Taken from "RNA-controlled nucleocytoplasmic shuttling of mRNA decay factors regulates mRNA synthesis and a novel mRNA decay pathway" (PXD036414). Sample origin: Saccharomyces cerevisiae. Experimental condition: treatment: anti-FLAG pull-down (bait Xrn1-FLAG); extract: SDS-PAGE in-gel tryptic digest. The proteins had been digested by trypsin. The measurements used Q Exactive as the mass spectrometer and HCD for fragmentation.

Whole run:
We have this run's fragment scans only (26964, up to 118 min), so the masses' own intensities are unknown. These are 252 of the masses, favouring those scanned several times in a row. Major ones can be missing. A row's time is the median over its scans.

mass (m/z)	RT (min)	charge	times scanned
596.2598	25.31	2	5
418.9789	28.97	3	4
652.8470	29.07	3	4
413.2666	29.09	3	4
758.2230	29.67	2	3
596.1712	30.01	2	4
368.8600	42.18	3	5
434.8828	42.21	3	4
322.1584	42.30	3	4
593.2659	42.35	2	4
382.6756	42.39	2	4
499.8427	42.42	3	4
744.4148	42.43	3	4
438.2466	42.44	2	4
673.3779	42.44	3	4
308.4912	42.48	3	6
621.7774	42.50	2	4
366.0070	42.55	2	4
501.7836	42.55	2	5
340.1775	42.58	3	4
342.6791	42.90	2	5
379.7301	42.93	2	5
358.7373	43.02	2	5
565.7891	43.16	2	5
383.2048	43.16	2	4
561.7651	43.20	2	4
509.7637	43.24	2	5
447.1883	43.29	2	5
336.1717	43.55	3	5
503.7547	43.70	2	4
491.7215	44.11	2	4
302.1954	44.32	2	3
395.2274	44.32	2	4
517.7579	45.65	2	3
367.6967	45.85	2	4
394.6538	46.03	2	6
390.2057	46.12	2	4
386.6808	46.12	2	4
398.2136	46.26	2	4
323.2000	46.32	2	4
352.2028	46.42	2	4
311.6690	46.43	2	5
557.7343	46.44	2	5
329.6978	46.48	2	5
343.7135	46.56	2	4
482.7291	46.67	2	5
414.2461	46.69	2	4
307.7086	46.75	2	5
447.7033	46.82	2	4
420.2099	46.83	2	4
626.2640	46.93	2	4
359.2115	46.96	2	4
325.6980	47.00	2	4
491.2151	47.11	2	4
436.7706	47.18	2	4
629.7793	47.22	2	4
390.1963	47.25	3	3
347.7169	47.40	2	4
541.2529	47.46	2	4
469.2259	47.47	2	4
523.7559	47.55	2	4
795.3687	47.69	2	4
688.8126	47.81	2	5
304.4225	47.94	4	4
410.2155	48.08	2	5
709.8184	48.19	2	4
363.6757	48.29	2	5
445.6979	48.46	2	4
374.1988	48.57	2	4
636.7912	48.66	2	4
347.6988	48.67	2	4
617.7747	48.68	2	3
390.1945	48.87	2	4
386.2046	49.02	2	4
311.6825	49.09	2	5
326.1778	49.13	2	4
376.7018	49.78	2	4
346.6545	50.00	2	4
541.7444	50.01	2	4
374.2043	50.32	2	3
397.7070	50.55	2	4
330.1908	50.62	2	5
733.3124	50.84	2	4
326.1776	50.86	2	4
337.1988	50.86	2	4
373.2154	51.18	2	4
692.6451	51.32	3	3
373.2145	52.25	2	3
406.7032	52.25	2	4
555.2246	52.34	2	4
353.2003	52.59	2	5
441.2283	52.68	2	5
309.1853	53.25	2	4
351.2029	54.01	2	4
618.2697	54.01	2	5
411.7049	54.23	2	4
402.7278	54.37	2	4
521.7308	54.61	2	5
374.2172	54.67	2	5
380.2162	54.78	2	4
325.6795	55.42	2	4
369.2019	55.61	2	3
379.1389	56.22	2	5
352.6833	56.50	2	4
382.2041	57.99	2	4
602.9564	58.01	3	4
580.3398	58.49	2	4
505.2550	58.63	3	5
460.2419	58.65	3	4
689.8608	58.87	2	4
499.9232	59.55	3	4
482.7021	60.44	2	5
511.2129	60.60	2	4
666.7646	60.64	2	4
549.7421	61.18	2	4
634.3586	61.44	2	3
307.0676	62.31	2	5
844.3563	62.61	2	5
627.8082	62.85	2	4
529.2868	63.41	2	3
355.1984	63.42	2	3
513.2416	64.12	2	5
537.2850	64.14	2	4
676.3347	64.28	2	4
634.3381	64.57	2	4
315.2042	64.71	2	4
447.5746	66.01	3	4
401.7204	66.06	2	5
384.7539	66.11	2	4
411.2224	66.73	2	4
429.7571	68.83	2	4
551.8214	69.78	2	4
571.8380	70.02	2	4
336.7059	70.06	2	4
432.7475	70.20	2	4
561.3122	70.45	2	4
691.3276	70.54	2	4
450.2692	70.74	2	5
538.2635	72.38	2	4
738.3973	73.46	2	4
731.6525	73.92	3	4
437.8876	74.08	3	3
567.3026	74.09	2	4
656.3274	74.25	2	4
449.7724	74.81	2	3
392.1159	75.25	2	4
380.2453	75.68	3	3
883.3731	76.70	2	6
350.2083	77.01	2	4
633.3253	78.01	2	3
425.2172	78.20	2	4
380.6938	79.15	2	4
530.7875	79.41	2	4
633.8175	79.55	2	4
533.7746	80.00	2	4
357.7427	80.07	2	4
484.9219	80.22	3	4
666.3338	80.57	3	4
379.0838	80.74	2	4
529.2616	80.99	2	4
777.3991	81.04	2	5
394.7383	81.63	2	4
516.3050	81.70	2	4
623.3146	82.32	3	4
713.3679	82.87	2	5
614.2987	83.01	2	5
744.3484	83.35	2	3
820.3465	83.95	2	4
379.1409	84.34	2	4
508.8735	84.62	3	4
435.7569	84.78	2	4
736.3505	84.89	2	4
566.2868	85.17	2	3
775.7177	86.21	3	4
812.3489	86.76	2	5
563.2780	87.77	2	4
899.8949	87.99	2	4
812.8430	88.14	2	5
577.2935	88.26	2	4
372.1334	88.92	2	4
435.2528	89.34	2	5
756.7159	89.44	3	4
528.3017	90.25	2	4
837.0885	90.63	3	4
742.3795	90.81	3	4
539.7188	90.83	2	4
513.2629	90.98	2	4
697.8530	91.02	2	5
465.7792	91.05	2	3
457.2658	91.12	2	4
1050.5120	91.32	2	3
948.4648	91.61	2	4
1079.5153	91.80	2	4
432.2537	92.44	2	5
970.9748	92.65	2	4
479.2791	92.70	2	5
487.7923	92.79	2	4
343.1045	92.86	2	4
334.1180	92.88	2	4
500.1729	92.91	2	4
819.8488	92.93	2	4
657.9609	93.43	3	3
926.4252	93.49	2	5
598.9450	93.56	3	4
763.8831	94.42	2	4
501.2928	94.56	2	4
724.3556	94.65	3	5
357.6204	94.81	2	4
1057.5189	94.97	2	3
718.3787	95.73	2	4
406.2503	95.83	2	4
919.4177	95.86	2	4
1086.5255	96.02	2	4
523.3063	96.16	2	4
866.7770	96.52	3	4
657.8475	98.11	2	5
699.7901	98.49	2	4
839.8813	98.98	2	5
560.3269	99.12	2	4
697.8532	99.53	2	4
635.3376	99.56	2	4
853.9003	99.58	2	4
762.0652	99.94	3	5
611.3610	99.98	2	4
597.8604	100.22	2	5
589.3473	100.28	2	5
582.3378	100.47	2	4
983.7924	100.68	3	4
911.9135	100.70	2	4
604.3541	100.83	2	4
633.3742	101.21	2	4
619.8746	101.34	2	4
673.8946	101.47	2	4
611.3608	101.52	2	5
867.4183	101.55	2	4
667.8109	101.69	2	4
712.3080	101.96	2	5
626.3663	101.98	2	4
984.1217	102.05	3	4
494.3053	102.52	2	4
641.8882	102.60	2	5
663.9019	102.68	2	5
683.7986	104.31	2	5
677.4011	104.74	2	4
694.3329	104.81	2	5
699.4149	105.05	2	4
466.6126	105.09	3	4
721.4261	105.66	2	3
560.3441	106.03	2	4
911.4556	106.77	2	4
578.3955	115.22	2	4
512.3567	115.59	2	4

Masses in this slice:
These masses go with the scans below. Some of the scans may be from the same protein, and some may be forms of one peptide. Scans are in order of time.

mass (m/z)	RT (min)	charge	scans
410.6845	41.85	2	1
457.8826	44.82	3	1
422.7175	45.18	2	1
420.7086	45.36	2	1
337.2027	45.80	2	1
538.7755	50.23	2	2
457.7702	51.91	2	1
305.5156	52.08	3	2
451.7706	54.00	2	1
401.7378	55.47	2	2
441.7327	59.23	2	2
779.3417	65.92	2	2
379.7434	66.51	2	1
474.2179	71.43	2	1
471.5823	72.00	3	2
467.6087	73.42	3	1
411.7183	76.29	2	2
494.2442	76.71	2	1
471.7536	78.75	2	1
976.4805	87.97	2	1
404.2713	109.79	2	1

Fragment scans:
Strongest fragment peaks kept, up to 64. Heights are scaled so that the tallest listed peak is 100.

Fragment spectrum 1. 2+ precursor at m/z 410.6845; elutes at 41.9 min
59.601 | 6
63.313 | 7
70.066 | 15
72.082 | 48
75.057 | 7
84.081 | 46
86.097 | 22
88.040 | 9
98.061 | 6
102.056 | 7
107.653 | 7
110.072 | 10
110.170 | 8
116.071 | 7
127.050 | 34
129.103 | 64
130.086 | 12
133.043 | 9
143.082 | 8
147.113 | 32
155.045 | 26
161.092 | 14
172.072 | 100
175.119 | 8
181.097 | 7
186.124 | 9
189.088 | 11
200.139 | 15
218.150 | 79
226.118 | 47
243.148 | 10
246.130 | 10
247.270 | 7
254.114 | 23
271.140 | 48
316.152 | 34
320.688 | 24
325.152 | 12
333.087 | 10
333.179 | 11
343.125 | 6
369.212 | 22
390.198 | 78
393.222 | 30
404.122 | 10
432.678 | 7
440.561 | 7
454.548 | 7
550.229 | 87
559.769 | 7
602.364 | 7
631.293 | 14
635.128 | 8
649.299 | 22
Suggested sequence: GNVC(cam)GDAK
Posterior probability: 0.99
Interpreted peaks: 72.082 immonium V; 84.081 immonium K-NH3; 88.040 immonium D; 129.103 y1-H2O+; 130.086 y1-NH3+; 133.043 immonium C(cam); 147.113 y1+; 155.045 b2-NH3+; 172.072 b2+; 200.139 y2-H2O+; 218.150 y2+; 243.148 a3+; 254.114 b3-NH3+; 271.140 b3+; 316.152 y3-NH3+; 325.152 y6++; 333.087 internal-C(cam)GD; 333.179 y3+; 390.198 y4+; 404.122 internal-C(cam)GDA; 550.229 y5+; 631.293 y6-H2O+; 649.299 y6+

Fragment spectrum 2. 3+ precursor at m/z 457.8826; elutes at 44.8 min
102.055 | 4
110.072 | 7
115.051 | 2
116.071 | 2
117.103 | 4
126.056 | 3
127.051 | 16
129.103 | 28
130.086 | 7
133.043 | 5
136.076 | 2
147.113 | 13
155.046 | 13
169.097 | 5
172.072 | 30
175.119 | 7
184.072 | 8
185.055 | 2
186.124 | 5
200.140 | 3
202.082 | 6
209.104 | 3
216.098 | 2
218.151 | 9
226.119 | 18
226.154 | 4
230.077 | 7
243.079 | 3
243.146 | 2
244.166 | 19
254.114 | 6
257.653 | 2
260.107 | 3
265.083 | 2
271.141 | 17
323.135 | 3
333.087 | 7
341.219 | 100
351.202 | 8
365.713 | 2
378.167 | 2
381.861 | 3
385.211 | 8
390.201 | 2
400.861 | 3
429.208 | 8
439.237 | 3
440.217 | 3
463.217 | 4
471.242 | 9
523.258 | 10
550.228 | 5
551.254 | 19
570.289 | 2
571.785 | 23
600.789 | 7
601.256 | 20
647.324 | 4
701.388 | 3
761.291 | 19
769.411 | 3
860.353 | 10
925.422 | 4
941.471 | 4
Relative to scan 1, the neutral mass is about 551.27 Da heavier. Recurring here: that scan's b2+, b3+ and y1+. Shifted by that mass, divided by the ion's charge: scan 1's y4+ to 941.471 (y9+ here), y6++ to 600.789 (y11++ here).
Suggested sequence: GNVC(cam)GDAKNDPPK
Posterior probability: 0.99
Interpreted peaks: 129.103 y1-H2O+; 130.086 y1-NH3+; 133.043 immonium C(cam); 147.113 y1+; 155.046 b2-NH3+; 172.072 b2+; 200.140 internal-AK; 202.082 internal-ND-CO; 226.154 y2-H2O+; 230.077 internal-ND; 243.146 a3+; 244.166 y2+; 254.114 b3-NH3+; 260.107 internal-VC(cam); 271.141 b3+; 333.087 internal-C(cam)GD; 341.219 y3+; 385.211 y7++; 400.861 y11+++; 429.208 internal-DAKN; 471.242 y9++; 551.254 y10++; 570.289 y5+; 600.789 y11++; 941.471 y9+

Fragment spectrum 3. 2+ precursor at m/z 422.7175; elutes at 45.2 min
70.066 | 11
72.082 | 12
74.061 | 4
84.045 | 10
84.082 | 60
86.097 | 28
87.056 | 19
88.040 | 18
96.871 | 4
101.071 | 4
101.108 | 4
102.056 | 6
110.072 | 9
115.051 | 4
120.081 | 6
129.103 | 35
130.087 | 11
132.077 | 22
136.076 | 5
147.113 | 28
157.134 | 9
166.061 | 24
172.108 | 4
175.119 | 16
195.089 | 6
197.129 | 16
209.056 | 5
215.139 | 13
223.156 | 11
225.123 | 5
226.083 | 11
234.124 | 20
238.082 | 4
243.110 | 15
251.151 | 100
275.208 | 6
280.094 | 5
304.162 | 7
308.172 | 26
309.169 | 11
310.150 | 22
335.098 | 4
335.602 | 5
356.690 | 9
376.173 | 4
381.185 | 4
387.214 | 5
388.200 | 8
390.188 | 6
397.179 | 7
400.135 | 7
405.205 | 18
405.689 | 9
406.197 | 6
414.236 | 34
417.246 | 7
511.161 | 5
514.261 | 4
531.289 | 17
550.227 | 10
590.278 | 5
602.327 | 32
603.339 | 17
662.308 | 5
Suggested sequence: NQANIER
Posterior probability: 0.99
Interpreted peaks: 84.045 immonium E-H2O; 86.097 immonium L/I; 87.056 a1+; 101.071 immonium Q; 102.056 immonium E; 175.119 y1+; 226.083 b2-NH3+; 243.110 b2+; 304.162 y2+; 356.690 y6-H2O++; 417.246 y3+; 514.261 y4-NH3+; 531.289 y4+; 602.327 y5+

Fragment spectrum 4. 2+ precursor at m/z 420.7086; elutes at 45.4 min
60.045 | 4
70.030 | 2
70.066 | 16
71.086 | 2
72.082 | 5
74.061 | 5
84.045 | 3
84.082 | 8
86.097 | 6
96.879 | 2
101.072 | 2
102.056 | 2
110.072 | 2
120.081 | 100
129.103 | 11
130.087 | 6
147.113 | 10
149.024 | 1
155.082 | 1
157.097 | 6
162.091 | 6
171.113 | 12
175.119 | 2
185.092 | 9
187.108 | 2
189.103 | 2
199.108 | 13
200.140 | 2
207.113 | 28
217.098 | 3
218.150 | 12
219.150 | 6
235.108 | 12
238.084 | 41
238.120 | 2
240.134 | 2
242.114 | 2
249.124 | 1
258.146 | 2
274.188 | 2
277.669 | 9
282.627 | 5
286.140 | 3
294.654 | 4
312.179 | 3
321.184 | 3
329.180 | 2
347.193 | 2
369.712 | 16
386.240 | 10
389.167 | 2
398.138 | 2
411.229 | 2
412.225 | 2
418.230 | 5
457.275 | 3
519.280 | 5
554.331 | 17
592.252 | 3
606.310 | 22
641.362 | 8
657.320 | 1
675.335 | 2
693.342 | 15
Suggested sequence: FSSTAEAK
Posterior probability: 0.99
Interpreted peaks: 60.045 immonium S; 74.061 immonium T; 84.045 immonium E-H2O; 84.082 immonium K-NH3; 102.056 immonium E; 120.081 immonium F; 129.103 y1-H2O+; 130.087 y1-NH3+; 147.113 y1+; 200.140 y2-H2O+; 207.113 a2+; 217.098 b2-H2O+; 218.150 y2+; 235.108 b2+; 294.654 y6-H2O++; 329.180 y3-H2O+; 347.193 y3+; 389.167 internal-STAE; 418.230 y4+; 519.280 y5+; 606.310 y6+; 675.335 y7-H2O+; 693.342 y7+
Further peaks fit a co-eluting peptide: TPSPAPAAK (2+, m/z 420.23): 199.108 b2+; 286.140 b3+; 386.240 y4+; 457.275 y5+; 554.331 y6+; 641.362 y7+

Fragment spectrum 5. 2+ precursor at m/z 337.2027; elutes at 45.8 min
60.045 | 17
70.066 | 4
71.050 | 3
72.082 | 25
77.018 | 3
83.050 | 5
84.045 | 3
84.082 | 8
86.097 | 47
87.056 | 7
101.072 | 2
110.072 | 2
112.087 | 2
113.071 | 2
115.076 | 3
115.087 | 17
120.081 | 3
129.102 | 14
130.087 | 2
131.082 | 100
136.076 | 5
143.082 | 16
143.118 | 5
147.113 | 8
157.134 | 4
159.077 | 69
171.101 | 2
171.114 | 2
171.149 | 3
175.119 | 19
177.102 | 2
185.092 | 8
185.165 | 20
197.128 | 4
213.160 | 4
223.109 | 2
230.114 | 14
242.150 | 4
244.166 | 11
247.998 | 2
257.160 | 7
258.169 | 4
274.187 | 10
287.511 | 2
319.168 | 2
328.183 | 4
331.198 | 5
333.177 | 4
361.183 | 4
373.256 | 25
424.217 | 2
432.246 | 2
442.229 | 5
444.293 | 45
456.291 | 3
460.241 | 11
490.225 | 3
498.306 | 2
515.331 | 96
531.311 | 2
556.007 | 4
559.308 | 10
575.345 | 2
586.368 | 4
Suggested sequence: SAAAVVR
Posterior probability: 0.99
Interpreted peaks: 60.045 a1+; 72.082 immonium V; 112.087 immonium R-NH3; 115.087 internal-AA-CO; 131.082 a2+; 143.082 internal-AA; 143.118 internal-AV-CO; 159.077 b2+; 171.114 internal-AV; 175.119 y1+; 230.114 b3+; 242.150 internal-AAV; 257.160 y2-NH3+; 258.169 y5++; 274.187 y2+; 373.256 y3+; 444.293 y4+; 498.306 y5-NH3+; 515.331 y5+; 586.368 y6+

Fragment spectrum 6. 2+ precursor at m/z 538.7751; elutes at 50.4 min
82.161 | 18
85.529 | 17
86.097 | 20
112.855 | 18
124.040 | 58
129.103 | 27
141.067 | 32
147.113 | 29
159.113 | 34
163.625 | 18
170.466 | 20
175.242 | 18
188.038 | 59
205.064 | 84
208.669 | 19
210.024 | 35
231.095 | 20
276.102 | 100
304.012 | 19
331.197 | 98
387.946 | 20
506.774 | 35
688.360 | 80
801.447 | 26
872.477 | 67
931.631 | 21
Suggested sequence: GM(ox)AITQGAPSK
Posterior probability: 0.99
Interpreted peaks: 86.097 immonium L/I; 129.103 y1-H2O+; 141.067 b2-CH4SO+; 147.113 y1+; 205.064 b2+; 276.102 b3+; 331.197 y3+; 506.774 prec-CH4SO++; 688.360 y7+; 801.447 y8+; 872.477 y9+

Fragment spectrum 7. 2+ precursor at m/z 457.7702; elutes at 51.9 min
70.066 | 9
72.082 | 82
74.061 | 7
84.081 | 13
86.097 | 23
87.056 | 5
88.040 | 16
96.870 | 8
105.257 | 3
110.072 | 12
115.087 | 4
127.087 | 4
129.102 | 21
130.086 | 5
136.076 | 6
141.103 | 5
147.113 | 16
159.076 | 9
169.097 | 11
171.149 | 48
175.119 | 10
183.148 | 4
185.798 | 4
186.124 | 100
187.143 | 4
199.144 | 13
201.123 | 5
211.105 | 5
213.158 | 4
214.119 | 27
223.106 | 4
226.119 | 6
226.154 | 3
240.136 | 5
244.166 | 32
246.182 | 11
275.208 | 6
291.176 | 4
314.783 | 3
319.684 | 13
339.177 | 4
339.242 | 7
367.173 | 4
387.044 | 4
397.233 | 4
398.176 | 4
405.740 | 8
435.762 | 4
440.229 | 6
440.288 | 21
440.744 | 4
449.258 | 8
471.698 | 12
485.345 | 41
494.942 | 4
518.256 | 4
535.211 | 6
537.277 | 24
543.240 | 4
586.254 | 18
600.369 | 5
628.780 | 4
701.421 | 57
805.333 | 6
Suggested sequence: NVTDPIKK
Posterior probability: 0.98
Interpreted peaks: 70.066 immonium P; 72.082 immonium V; 74.061 immonium T; 84.081 immonium K-NH3; 86.097 immonium L/I; 87.056 a1+; 88.040 immonium D; 129.102 y1-H2O+; 130.086 y1-NH3+; 147.113 y1+; 186.124 a2+; 201.123 internal-VT; 214.119 b2+; 275.208 y2+; 339.242 internal-PIK; 449.258 prec-NH3++; 485.345 y4+; 600.369 y5+; 701.421 y6+

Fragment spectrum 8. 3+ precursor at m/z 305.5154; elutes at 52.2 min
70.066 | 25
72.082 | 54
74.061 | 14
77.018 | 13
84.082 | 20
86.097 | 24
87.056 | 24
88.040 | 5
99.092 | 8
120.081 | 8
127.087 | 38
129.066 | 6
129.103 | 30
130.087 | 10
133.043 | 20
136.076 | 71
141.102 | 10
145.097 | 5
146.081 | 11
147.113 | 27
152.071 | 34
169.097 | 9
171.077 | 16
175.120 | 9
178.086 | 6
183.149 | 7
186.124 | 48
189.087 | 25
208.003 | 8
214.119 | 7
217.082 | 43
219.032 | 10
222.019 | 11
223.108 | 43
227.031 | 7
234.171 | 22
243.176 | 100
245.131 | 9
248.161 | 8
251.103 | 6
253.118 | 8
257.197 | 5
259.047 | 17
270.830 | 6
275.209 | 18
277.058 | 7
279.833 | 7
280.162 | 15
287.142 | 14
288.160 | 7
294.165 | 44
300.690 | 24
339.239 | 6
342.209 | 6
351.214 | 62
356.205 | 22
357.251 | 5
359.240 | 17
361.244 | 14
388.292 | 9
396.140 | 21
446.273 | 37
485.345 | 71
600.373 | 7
The same neutral mass as scan 7, in a different charge state and at about the same time. The peaks in common include scan 7's b2+, y1+, y2+, y4+ and y5+.
Suggested sequence: NVTDPIKK
Posterior probability: 0.99
Interpreted peaks: 70.066 immonium P; 72.082 immonium V; 74.061 y1++; 84.082 immonium K-NH3; 86.097 immonium L/I; 87.056 a1+; 88.040 immonium D; 129.103 y1-H2O+; 130.087 y1-NH3+; 147.113 y1+; 186.124 a2+; 189.087 internal-TD-CO; 214.119 b2+; 217.082 internal-TD; 243.176 y4++; 257.197 y2-H2O+; 275.209 y2+; 300.690 y5++; 339.239 internal-PIK; 342.209 y6-H2O++; 351.214 y6++; 388.292 y3+; 485.345 y4+; 600.373 y5+

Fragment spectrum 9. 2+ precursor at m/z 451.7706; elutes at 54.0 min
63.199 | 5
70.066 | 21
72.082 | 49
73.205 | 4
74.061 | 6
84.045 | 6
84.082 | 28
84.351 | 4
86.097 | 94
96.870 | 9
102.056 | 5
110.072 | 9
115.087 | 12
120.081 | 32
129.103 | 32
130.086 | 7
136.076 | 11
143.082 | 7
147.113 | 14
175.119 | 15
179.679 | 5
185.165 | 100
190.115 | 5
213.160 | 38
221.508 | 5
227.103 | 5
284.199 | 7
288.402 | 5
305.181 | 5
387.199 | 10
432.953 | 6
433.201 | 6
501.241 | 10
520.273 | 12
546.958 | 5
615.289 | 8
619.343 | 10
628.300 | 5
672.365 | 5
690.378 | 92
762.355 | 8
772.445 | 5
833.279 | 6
Suggested sequence: VIAVTNGTK
Posterior probability: 0.99
Interpreted peaks: 72.082 immonium V; 74.061 immonium T; 84.082 immonium K-NH3; 86.097 immonium L/I; 129.103 y1-H2O+; 130.086 y1-NH3+; 147.113 y1+; 185.165 a2+; 213.160 b2+; 284.199 b3+; 305.181 y3+; 520.273 y5+; 619.343 y6+; 672.365 y7-H2O+; 690.378 y7+
Further peaks fit a co-eluting peptide: AAFNNPDR (2+, m/z 452.72): 143.082 b2+; 175.119 y1+; 387.199 y3+; 501.241 y4+; 615.289 b6+; 762.355 y6+

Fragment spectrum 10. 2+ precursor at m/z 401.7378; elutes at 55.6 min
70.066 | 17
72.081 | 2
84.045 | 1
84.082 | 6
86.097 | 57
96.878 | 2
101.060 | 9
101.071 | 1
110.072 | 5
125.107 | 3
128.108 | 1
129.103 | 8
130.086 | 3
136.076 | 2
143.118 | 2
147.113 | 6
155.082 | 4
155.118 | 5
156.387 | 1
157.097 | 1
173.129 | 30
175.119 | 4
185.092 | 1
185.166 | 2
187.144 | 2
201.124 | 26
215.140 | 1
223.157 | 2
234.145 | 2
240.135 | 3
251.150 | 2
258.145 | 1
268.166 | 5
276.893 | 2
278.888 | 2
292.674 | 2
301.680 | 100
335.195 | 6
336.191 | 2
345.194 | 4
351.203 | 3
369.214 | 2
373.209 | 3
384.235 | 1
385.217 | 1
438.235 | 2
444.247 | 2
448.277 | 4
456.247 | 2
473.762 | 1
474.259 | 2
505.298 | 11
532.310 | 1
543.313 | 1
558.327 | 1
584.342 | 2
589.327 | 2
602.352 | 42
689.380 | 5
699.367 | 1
Suggested sequence: LSPGITSK
Posterior probability: 0.99
Interpreted peaks: 70.066 immonium P; 84.082 immonium K-NH3; 86.097 immonium L/I; 129.103 y1-H2O+; 130.086 y1-NH3+; 147.113 y1+; 155.082 internal-PG; 157.097 internal-SP-CO; 173.129 a2+; 185.092 internal-SP; 187.144 internal-IT-CO; 201.124 b2+; 215.140 internal-IT; 234.145 y2+; 268.166 internal-PGI; 292.674 y6-H2O++; 301.680 y6++; 335.195 y3+; 336.191 y7-H2O++; 345.194 y7++; 369.214 internal-PGIT; 448.277 y4+; 456.247 internal-PGITS; 505.298 y5+; 584.342 y6-H2O+; 602.352 y6+; 689.380 y7+

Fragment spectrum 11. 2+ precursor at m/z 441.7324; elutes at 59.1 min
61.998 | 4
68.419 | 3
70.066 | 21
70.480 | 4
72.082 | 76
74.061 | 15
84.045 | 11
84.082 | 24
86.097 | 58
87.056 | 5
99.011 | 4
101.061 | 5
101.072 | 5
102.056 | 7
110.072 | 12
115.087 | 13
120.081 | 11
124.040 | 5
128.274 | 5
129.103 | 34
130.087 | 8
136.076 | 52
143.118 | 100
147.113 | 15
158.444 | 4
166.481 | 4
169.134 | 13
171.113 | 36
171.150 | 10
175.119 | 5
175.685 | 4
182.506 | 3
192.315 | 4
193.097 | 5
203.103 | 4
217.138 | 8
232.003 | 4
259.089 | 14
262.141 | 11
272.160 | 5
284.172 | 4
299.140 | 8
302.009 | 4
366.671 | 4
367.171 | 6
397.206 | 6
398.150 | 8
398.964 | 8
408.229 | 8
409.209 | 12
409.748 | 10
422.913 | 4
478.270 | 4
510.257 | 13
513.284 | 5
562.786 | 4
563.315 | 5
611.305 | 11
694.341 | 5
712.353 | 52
Suggested sequence: AVTTTFDK
Posterior probability: 0.99
Interpreted peaks: 72.082 immonium V; 74.061 immonium T; 84.082 immonium K-NH3; 120.081 immonium F; 129.103 y1-H2O+; 130.087 y1-NH3+; 143.118 a2+; 147.113 y1+; 171.113 b2+; 203.103 internal-TT; 262.141 y2+; 272.160 b3+; 397.206 y7-H2O++; 409.209 y3+; 510.257 y4+; 611.305 y5+; 694.341 y6-H2O+; 712.353 y6+

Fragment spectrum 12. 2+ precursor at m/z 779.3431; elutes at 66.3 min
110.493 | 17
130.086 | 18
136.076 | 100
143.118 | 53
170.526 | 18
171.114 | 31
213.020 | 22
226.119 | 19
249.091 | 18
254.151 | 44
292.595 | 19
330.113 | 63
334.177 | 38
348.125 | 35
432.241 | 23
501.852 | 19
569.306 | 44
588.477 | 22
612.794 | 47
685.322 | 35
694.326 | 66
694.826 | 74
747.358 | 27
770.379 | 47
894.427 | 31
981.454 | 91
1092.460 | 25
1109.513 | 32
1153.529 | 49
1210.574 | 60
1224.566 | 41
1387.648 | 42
Suggested sequence: EAM(ox)TQSFEENVEK
Posterior probability: 0.90
Interpreted peaks: 130.086 y1-NH3+; 330.113 b3-H2O+; 348.125 b3+; 747.358 y6+; 894.427 y7+; 981.454 y8+; 1109.513 y9+; 1210.574 y10+

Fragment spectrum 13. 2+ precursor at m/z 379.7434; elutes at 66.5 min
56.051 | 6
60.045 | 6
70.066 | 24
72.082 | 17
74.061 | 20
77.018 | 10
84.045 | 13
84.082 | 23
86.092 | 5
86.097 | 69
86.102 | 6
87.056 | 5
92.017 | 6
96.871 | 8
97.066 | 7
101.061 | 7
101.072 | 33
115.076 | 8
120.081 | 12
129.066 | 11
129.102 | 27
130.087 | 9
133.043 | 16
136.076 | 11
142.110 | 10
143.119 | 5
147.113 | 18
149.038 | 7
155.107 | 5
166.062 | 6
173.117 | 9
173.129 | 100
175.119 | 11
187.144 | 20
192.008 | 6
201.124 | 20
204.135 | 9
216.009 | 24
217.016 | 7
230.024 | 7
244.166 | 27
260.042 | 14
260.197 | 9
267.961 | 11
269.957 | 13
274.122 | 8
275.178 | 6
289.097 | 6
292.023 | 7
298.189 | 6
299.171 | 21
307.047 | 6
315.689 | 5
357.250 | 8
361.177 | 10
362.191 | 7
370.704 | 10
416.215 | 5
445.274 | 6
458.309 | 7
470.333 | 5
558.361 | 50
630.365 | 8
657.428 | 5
Suggested sequence: TVINALK
Posterior probability: 0.98
Interpreted peaks: 72.082 immonium V; 74.061 a1+; 84.082 immonium K-NH3; 86.097 immonium L/I; 87.056 immonium N; 129.102 y1-H2O+; 130.087 y1-NH3+; 147.113 y1+; 173.129 a2+; 201.124 b2+; 260.197 y2+; 299.171 internal-INA; 445.274 y4+; 558.361 y5+; 657.428 y6+

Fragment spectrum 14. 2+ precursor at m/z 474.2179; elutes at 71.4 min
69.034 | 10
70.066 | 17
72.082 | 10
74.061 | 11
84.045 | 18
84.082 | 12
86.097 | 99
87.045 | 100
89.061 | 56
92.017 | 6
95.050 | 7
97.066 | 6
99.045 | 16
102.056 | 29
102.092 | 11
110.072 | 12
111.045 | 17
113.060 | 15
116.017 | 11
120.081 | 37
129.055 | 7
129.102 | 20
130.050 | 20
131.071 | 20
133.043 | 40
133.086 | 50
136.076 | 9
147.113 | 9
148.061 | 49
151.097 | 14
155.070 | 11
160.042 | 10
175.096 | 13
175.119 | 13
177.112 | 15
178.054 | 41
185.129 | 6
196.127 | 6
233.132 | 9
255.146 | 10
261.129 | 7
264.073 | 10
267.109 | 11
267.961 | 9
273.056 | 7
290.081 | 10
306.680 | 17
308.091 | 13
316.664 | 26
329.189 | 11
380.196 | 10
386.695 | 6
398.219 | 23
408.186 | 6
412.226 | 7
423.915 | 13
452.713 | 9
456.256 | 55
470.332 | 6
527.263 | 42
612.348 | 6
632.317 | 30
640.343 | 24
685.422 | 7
Suggested sequence: FIHELC(cam)E
Posterior probability: 0.95
Interpreted peaks: 84.045 immonium E-H2O; 86.097 immonium L/I; 102.056 immonium E; 110.072 immonium H; 120.081 immonium F; 130.050 y1-H2O+; 133.043 immonium C(cam); 148.061 y1+; 290.081 y2-H2O+; 308.091 y2+; 380.196 internal-IHE; 398.219 b3+; 527.263 b4+; 612.348 a5+; 640.343 b5+

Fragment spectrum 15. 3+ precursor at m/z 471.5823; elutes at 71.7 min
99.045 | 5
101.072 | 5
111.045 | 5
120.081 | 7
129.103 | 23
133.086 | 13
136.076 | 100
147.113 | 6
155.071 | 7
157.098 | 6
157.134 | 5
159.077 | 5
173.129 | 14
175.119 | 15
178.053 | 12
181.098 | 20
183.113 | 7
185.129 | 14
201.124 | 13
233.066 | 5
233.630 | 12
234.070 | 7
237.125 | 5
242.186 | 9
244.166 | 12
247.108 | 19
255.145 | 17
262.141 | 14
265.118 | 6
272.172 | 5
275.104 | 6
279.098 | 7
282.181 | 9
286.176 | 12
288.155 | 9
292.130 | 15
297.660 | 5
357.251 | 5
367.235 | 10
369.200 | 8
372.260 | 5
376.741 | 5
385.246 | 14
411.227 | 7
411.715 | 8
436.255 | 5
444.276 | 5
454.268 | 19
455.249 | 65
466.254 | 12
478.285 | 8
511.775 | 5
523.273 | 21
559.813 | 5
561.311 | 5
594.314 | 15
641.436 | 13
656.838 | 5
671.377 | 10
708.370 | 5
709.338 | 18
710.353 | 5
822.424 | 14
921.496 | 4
Suggested sequence: NYISLIDWFNK
Posterior probability: 0.95
Interpreted peaks: 120.081 immonium F; 129.103 y1-H2O+; 136.076 immonium Y; 147.113 y1+; 297.660 y4++; 411.715 y6++; 511.775 y8++; 594.314 y4+; 709.338 y5+; 822.424 y6+

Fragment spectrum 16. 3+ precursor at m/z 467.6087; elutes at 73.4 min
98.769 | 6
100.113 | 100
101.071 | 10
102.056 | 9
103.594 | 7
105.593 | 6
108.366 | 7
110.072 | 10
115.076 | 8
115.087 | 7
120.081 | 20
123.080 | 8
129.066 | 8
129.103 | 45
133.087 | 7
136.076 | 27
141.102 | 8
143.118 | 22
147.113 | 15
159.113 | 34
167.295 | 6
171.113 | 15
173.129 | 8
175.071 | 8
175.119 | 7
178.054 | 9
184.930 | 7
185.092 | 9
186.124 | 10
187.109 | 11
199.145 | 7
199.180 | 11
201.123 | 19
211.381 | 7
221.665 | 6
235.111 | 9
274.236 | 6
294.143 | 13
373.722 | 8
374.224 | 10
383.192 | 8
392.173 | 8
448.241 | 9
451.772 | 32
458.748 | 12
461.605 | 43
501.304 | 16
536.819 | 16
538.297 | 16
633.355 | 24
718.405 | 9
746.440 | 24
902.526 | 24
Suggested sequence: QTVAVGVIK(cam)SVDK
Posterior probability: 0.75
Interpreted peaks: 101.071 a1+; 129.103 y1-H2O+; 147.113 y1+; 373.722 y6++; 383.192 b4-NH3+; 448.241 y4+; 451.772 y8++; 461.605 prec-H2O+++; 501.304 y9++; 536.819 y10++; 538.297 b6-H2O+; 633.355 y5+; 746.440 y6+; 902.526 y8+

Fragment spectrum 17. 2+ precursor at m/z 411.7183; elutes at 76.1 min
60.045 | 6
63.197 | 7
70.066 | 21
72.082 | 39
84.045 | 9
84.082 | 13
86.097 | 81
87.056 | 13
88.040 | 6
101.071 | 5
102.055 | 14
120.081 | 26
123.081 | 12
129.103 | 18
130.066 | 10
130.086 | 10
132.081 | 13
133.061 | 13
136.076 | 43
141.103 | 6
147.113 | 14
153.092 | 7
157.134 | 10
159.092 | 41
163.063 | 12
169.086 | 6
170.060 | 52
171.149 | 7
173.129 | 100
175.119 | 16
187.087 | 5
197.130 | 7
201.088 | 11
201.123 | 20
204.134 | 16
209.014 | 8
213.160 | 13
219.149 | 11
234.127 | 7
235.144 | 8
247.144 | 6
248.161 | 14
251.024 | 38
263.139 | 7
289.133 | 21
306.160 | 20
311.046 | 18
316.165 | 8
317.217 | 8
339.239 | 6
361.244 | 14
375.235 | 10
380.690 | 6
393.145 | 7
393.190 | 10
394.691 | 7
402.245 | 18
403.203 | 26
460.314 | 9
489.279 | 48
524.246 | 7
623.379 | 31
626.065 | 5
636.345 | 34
Suggested sequence: not identified

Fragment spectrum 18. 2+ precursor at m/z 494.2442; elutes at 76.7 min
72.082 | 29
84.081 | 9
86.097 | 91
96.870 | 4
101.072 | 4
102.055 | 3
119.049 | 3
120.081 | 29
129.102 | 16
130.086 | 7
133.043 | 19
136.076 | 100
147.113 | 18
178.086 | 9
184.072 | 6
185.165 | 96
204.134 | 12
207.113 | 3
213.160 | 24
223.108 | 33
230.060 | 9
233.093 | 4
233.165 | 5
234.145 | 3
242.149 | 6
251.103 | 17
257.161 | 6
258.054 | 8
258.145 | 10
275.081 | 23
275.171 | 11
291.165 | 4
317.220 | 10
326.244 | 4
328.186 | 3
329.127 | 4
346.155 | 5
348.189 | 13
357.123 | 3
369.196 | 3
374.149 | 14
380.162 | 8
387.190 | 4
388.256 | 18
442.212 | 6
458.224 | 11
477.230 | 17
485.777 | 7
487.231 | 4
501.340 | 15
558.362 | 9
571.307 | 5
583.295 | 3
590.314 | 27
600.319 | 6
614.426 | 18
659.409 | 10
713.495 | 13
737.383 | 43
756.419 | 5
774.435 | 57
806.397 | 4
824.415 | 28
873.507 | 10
Suggested sequence: YSFLEGGSK
Posterior probability: 0.99
Interpreted peaks: 84.081 immonium K-NH3; 86.097 immonium L/I; 102.055 immonium E; 120.081 immonium F; 129.102 y1-H2O+; 130.086 y1-NH3+; 136.076 immonium Y; 147.113 y1+; 223.108 a2+; 233.093 b2-H2O+; 234.145 y2+; 251.103 b2+; 291.165 y3+; 348.189 y4+; 369.196 y7++; 380.162 b3-H2O+; 477.230 y5+; 590.314 y6+; 737.383 y7+; 806.397 y8-H2O+; 824.415 y8+

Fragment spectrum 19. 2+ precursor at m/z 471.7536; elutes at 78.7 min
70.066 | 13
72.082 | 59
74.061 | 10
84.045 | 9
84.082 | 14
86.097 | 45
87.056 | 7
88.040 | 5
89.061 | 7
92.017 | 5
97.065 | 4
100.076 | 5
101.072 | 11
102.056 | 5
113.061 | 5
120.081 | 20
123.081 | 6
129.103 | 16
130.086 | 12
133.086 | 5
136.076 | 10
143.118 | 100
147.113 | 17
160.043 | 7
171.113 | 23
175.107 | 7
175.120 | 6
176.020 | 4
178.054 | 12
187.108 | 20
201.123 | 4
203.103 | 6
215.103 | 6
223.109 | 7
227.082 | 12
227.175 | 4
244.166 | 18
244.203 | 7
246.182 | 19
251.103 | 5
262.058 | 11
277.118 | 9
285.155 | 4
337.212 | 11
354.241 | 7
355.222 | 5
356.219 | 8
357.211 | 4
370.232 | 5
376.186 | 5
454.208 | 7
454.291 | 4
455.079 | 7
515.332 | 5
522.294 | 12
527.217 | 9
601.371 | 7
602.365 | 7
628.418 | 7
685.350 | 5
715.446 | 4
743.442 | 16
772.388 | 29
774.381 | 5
Suggested sequence: AVSYFEVK
Posterior probability: 0.99
Interpreted peaks: 72.082 immonium V; 84.045 immonium E-H2O; 84.082 immonium K-NH3; 102.056 immonium E; 120.081 immonium F; 129.103 y1-H2O+; 130.086 y1-NH3+; 136.076 immonium Y; 143.118 a2+; 147.113 y1+; 171.113 b2+; 187.108 internal-VS; 223.109 internal-SY-CO; 246.182 y2+; 251.103 internal-SY; 277.118 internal-FE; 357.211 y3-H2O+; 376.186 internal-FEV; 522.294 y4+; 527.217 internal-SYFE; 772.388 y6+

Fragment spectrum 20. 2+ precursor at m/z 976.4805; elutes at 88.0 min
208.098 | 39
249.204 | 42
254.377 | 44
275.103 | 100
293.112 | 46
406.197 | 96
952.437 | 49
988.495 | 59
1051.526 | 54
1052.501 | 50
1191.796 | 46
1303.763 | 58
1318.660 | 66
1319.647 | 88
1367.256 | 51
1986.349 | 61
Suggested sequence: (ac)-SYLNNPAVVM(ox)DNGTGLTK
Posterior probability: 0.90
Interpreted peaks: 275.103 b2-H2O+; 293.112 b2+; 406.197 b3+; 952.437 y9+; 1318.660 y13+

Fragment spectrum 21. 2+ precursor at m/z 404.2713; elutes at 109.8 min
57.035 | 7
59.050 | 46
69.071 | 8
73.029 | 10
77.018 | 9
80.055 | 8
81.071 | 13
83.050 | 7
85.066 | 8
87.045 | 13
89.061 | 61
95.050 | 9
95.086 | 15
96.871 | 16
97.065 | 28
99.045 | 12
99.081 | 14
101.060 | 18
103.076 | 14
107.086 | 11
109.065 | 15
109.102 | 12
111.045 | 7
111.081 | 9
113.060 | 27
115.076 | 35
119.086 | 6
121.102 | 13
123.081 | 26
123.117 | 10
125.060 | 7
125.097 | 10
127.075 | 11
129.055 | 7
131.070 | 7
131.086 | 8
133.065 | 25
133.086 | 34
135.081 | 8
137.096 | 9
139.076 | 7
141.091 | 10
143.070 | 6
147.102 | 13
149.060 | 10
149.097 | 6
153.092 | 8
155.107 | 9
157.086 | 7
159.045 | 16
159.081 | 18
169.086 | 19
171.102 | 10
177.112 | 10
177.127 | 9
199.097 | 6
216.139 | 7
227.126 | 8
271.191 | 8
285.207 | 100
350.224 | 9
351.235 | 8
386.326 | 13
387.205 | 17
Suggested sequence: unknown

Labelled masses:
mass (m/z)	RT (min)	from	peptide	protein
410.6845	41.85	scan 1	GNVC(cam)GDAK	TEF1
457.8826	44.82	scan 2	GNVC(cam)GDAKNDPPK	TEF1
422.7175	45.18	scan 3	NQANIER	CTR1
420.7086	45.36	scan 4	FSSTAEAK	BFR1
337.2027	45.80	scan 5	SAAAVVR	LEU1
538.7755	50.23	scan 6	GM(ox)AITQGAPSK	RSN1
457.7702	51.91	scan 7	NVTDPIKK	LEU1
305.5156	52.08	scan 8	NVTDPIKK	LEU1
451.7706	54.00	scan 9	VIAVTNGTK	TRP5
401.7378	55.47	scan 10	LSPGITSK	LEU1
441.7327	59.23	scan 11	AVTTTFDK	LEU1
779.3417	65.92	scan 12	EAM(ox)TQSFEENVEK	ALG2
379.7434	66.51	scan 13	TVINALK	SEC26
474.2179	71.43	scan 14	FIHELC(cam)E	TRP3
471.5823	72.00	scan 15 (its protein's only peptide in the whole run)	NYISLIDWFNK	DUS4 (rests on one peptide)
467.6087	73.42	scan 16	QTVAVGVIK(cam)SVDK (uncertain)	TEF1, if the peptide is right
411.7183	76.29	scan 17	no label	-
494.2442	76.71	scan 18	YSFLEGGSK	LEU1
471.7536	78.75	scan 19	AVSYFEVK	LYS2
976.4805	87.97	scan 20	(ac)-SYLNNPAVVM(ox)DNGTGLTK	ARP3
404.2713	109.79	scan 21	no label	-

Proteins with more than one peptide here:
- Scans 1 and 2: 2 peptides of Elongation factor 1-alpha (TEF1, P02994). These scans cover residues 321-333 of its 458 residues. Scan 16 may belong here too.
- Scans 5, 7, 8, 10, 11 and 18: 5 peptides of 3-isopropylmalate dehydratase (LEU1, P07264). These scans cover residues 187-194, 322-329, 370-376, 747-755 and 767-774 of its 779 residues.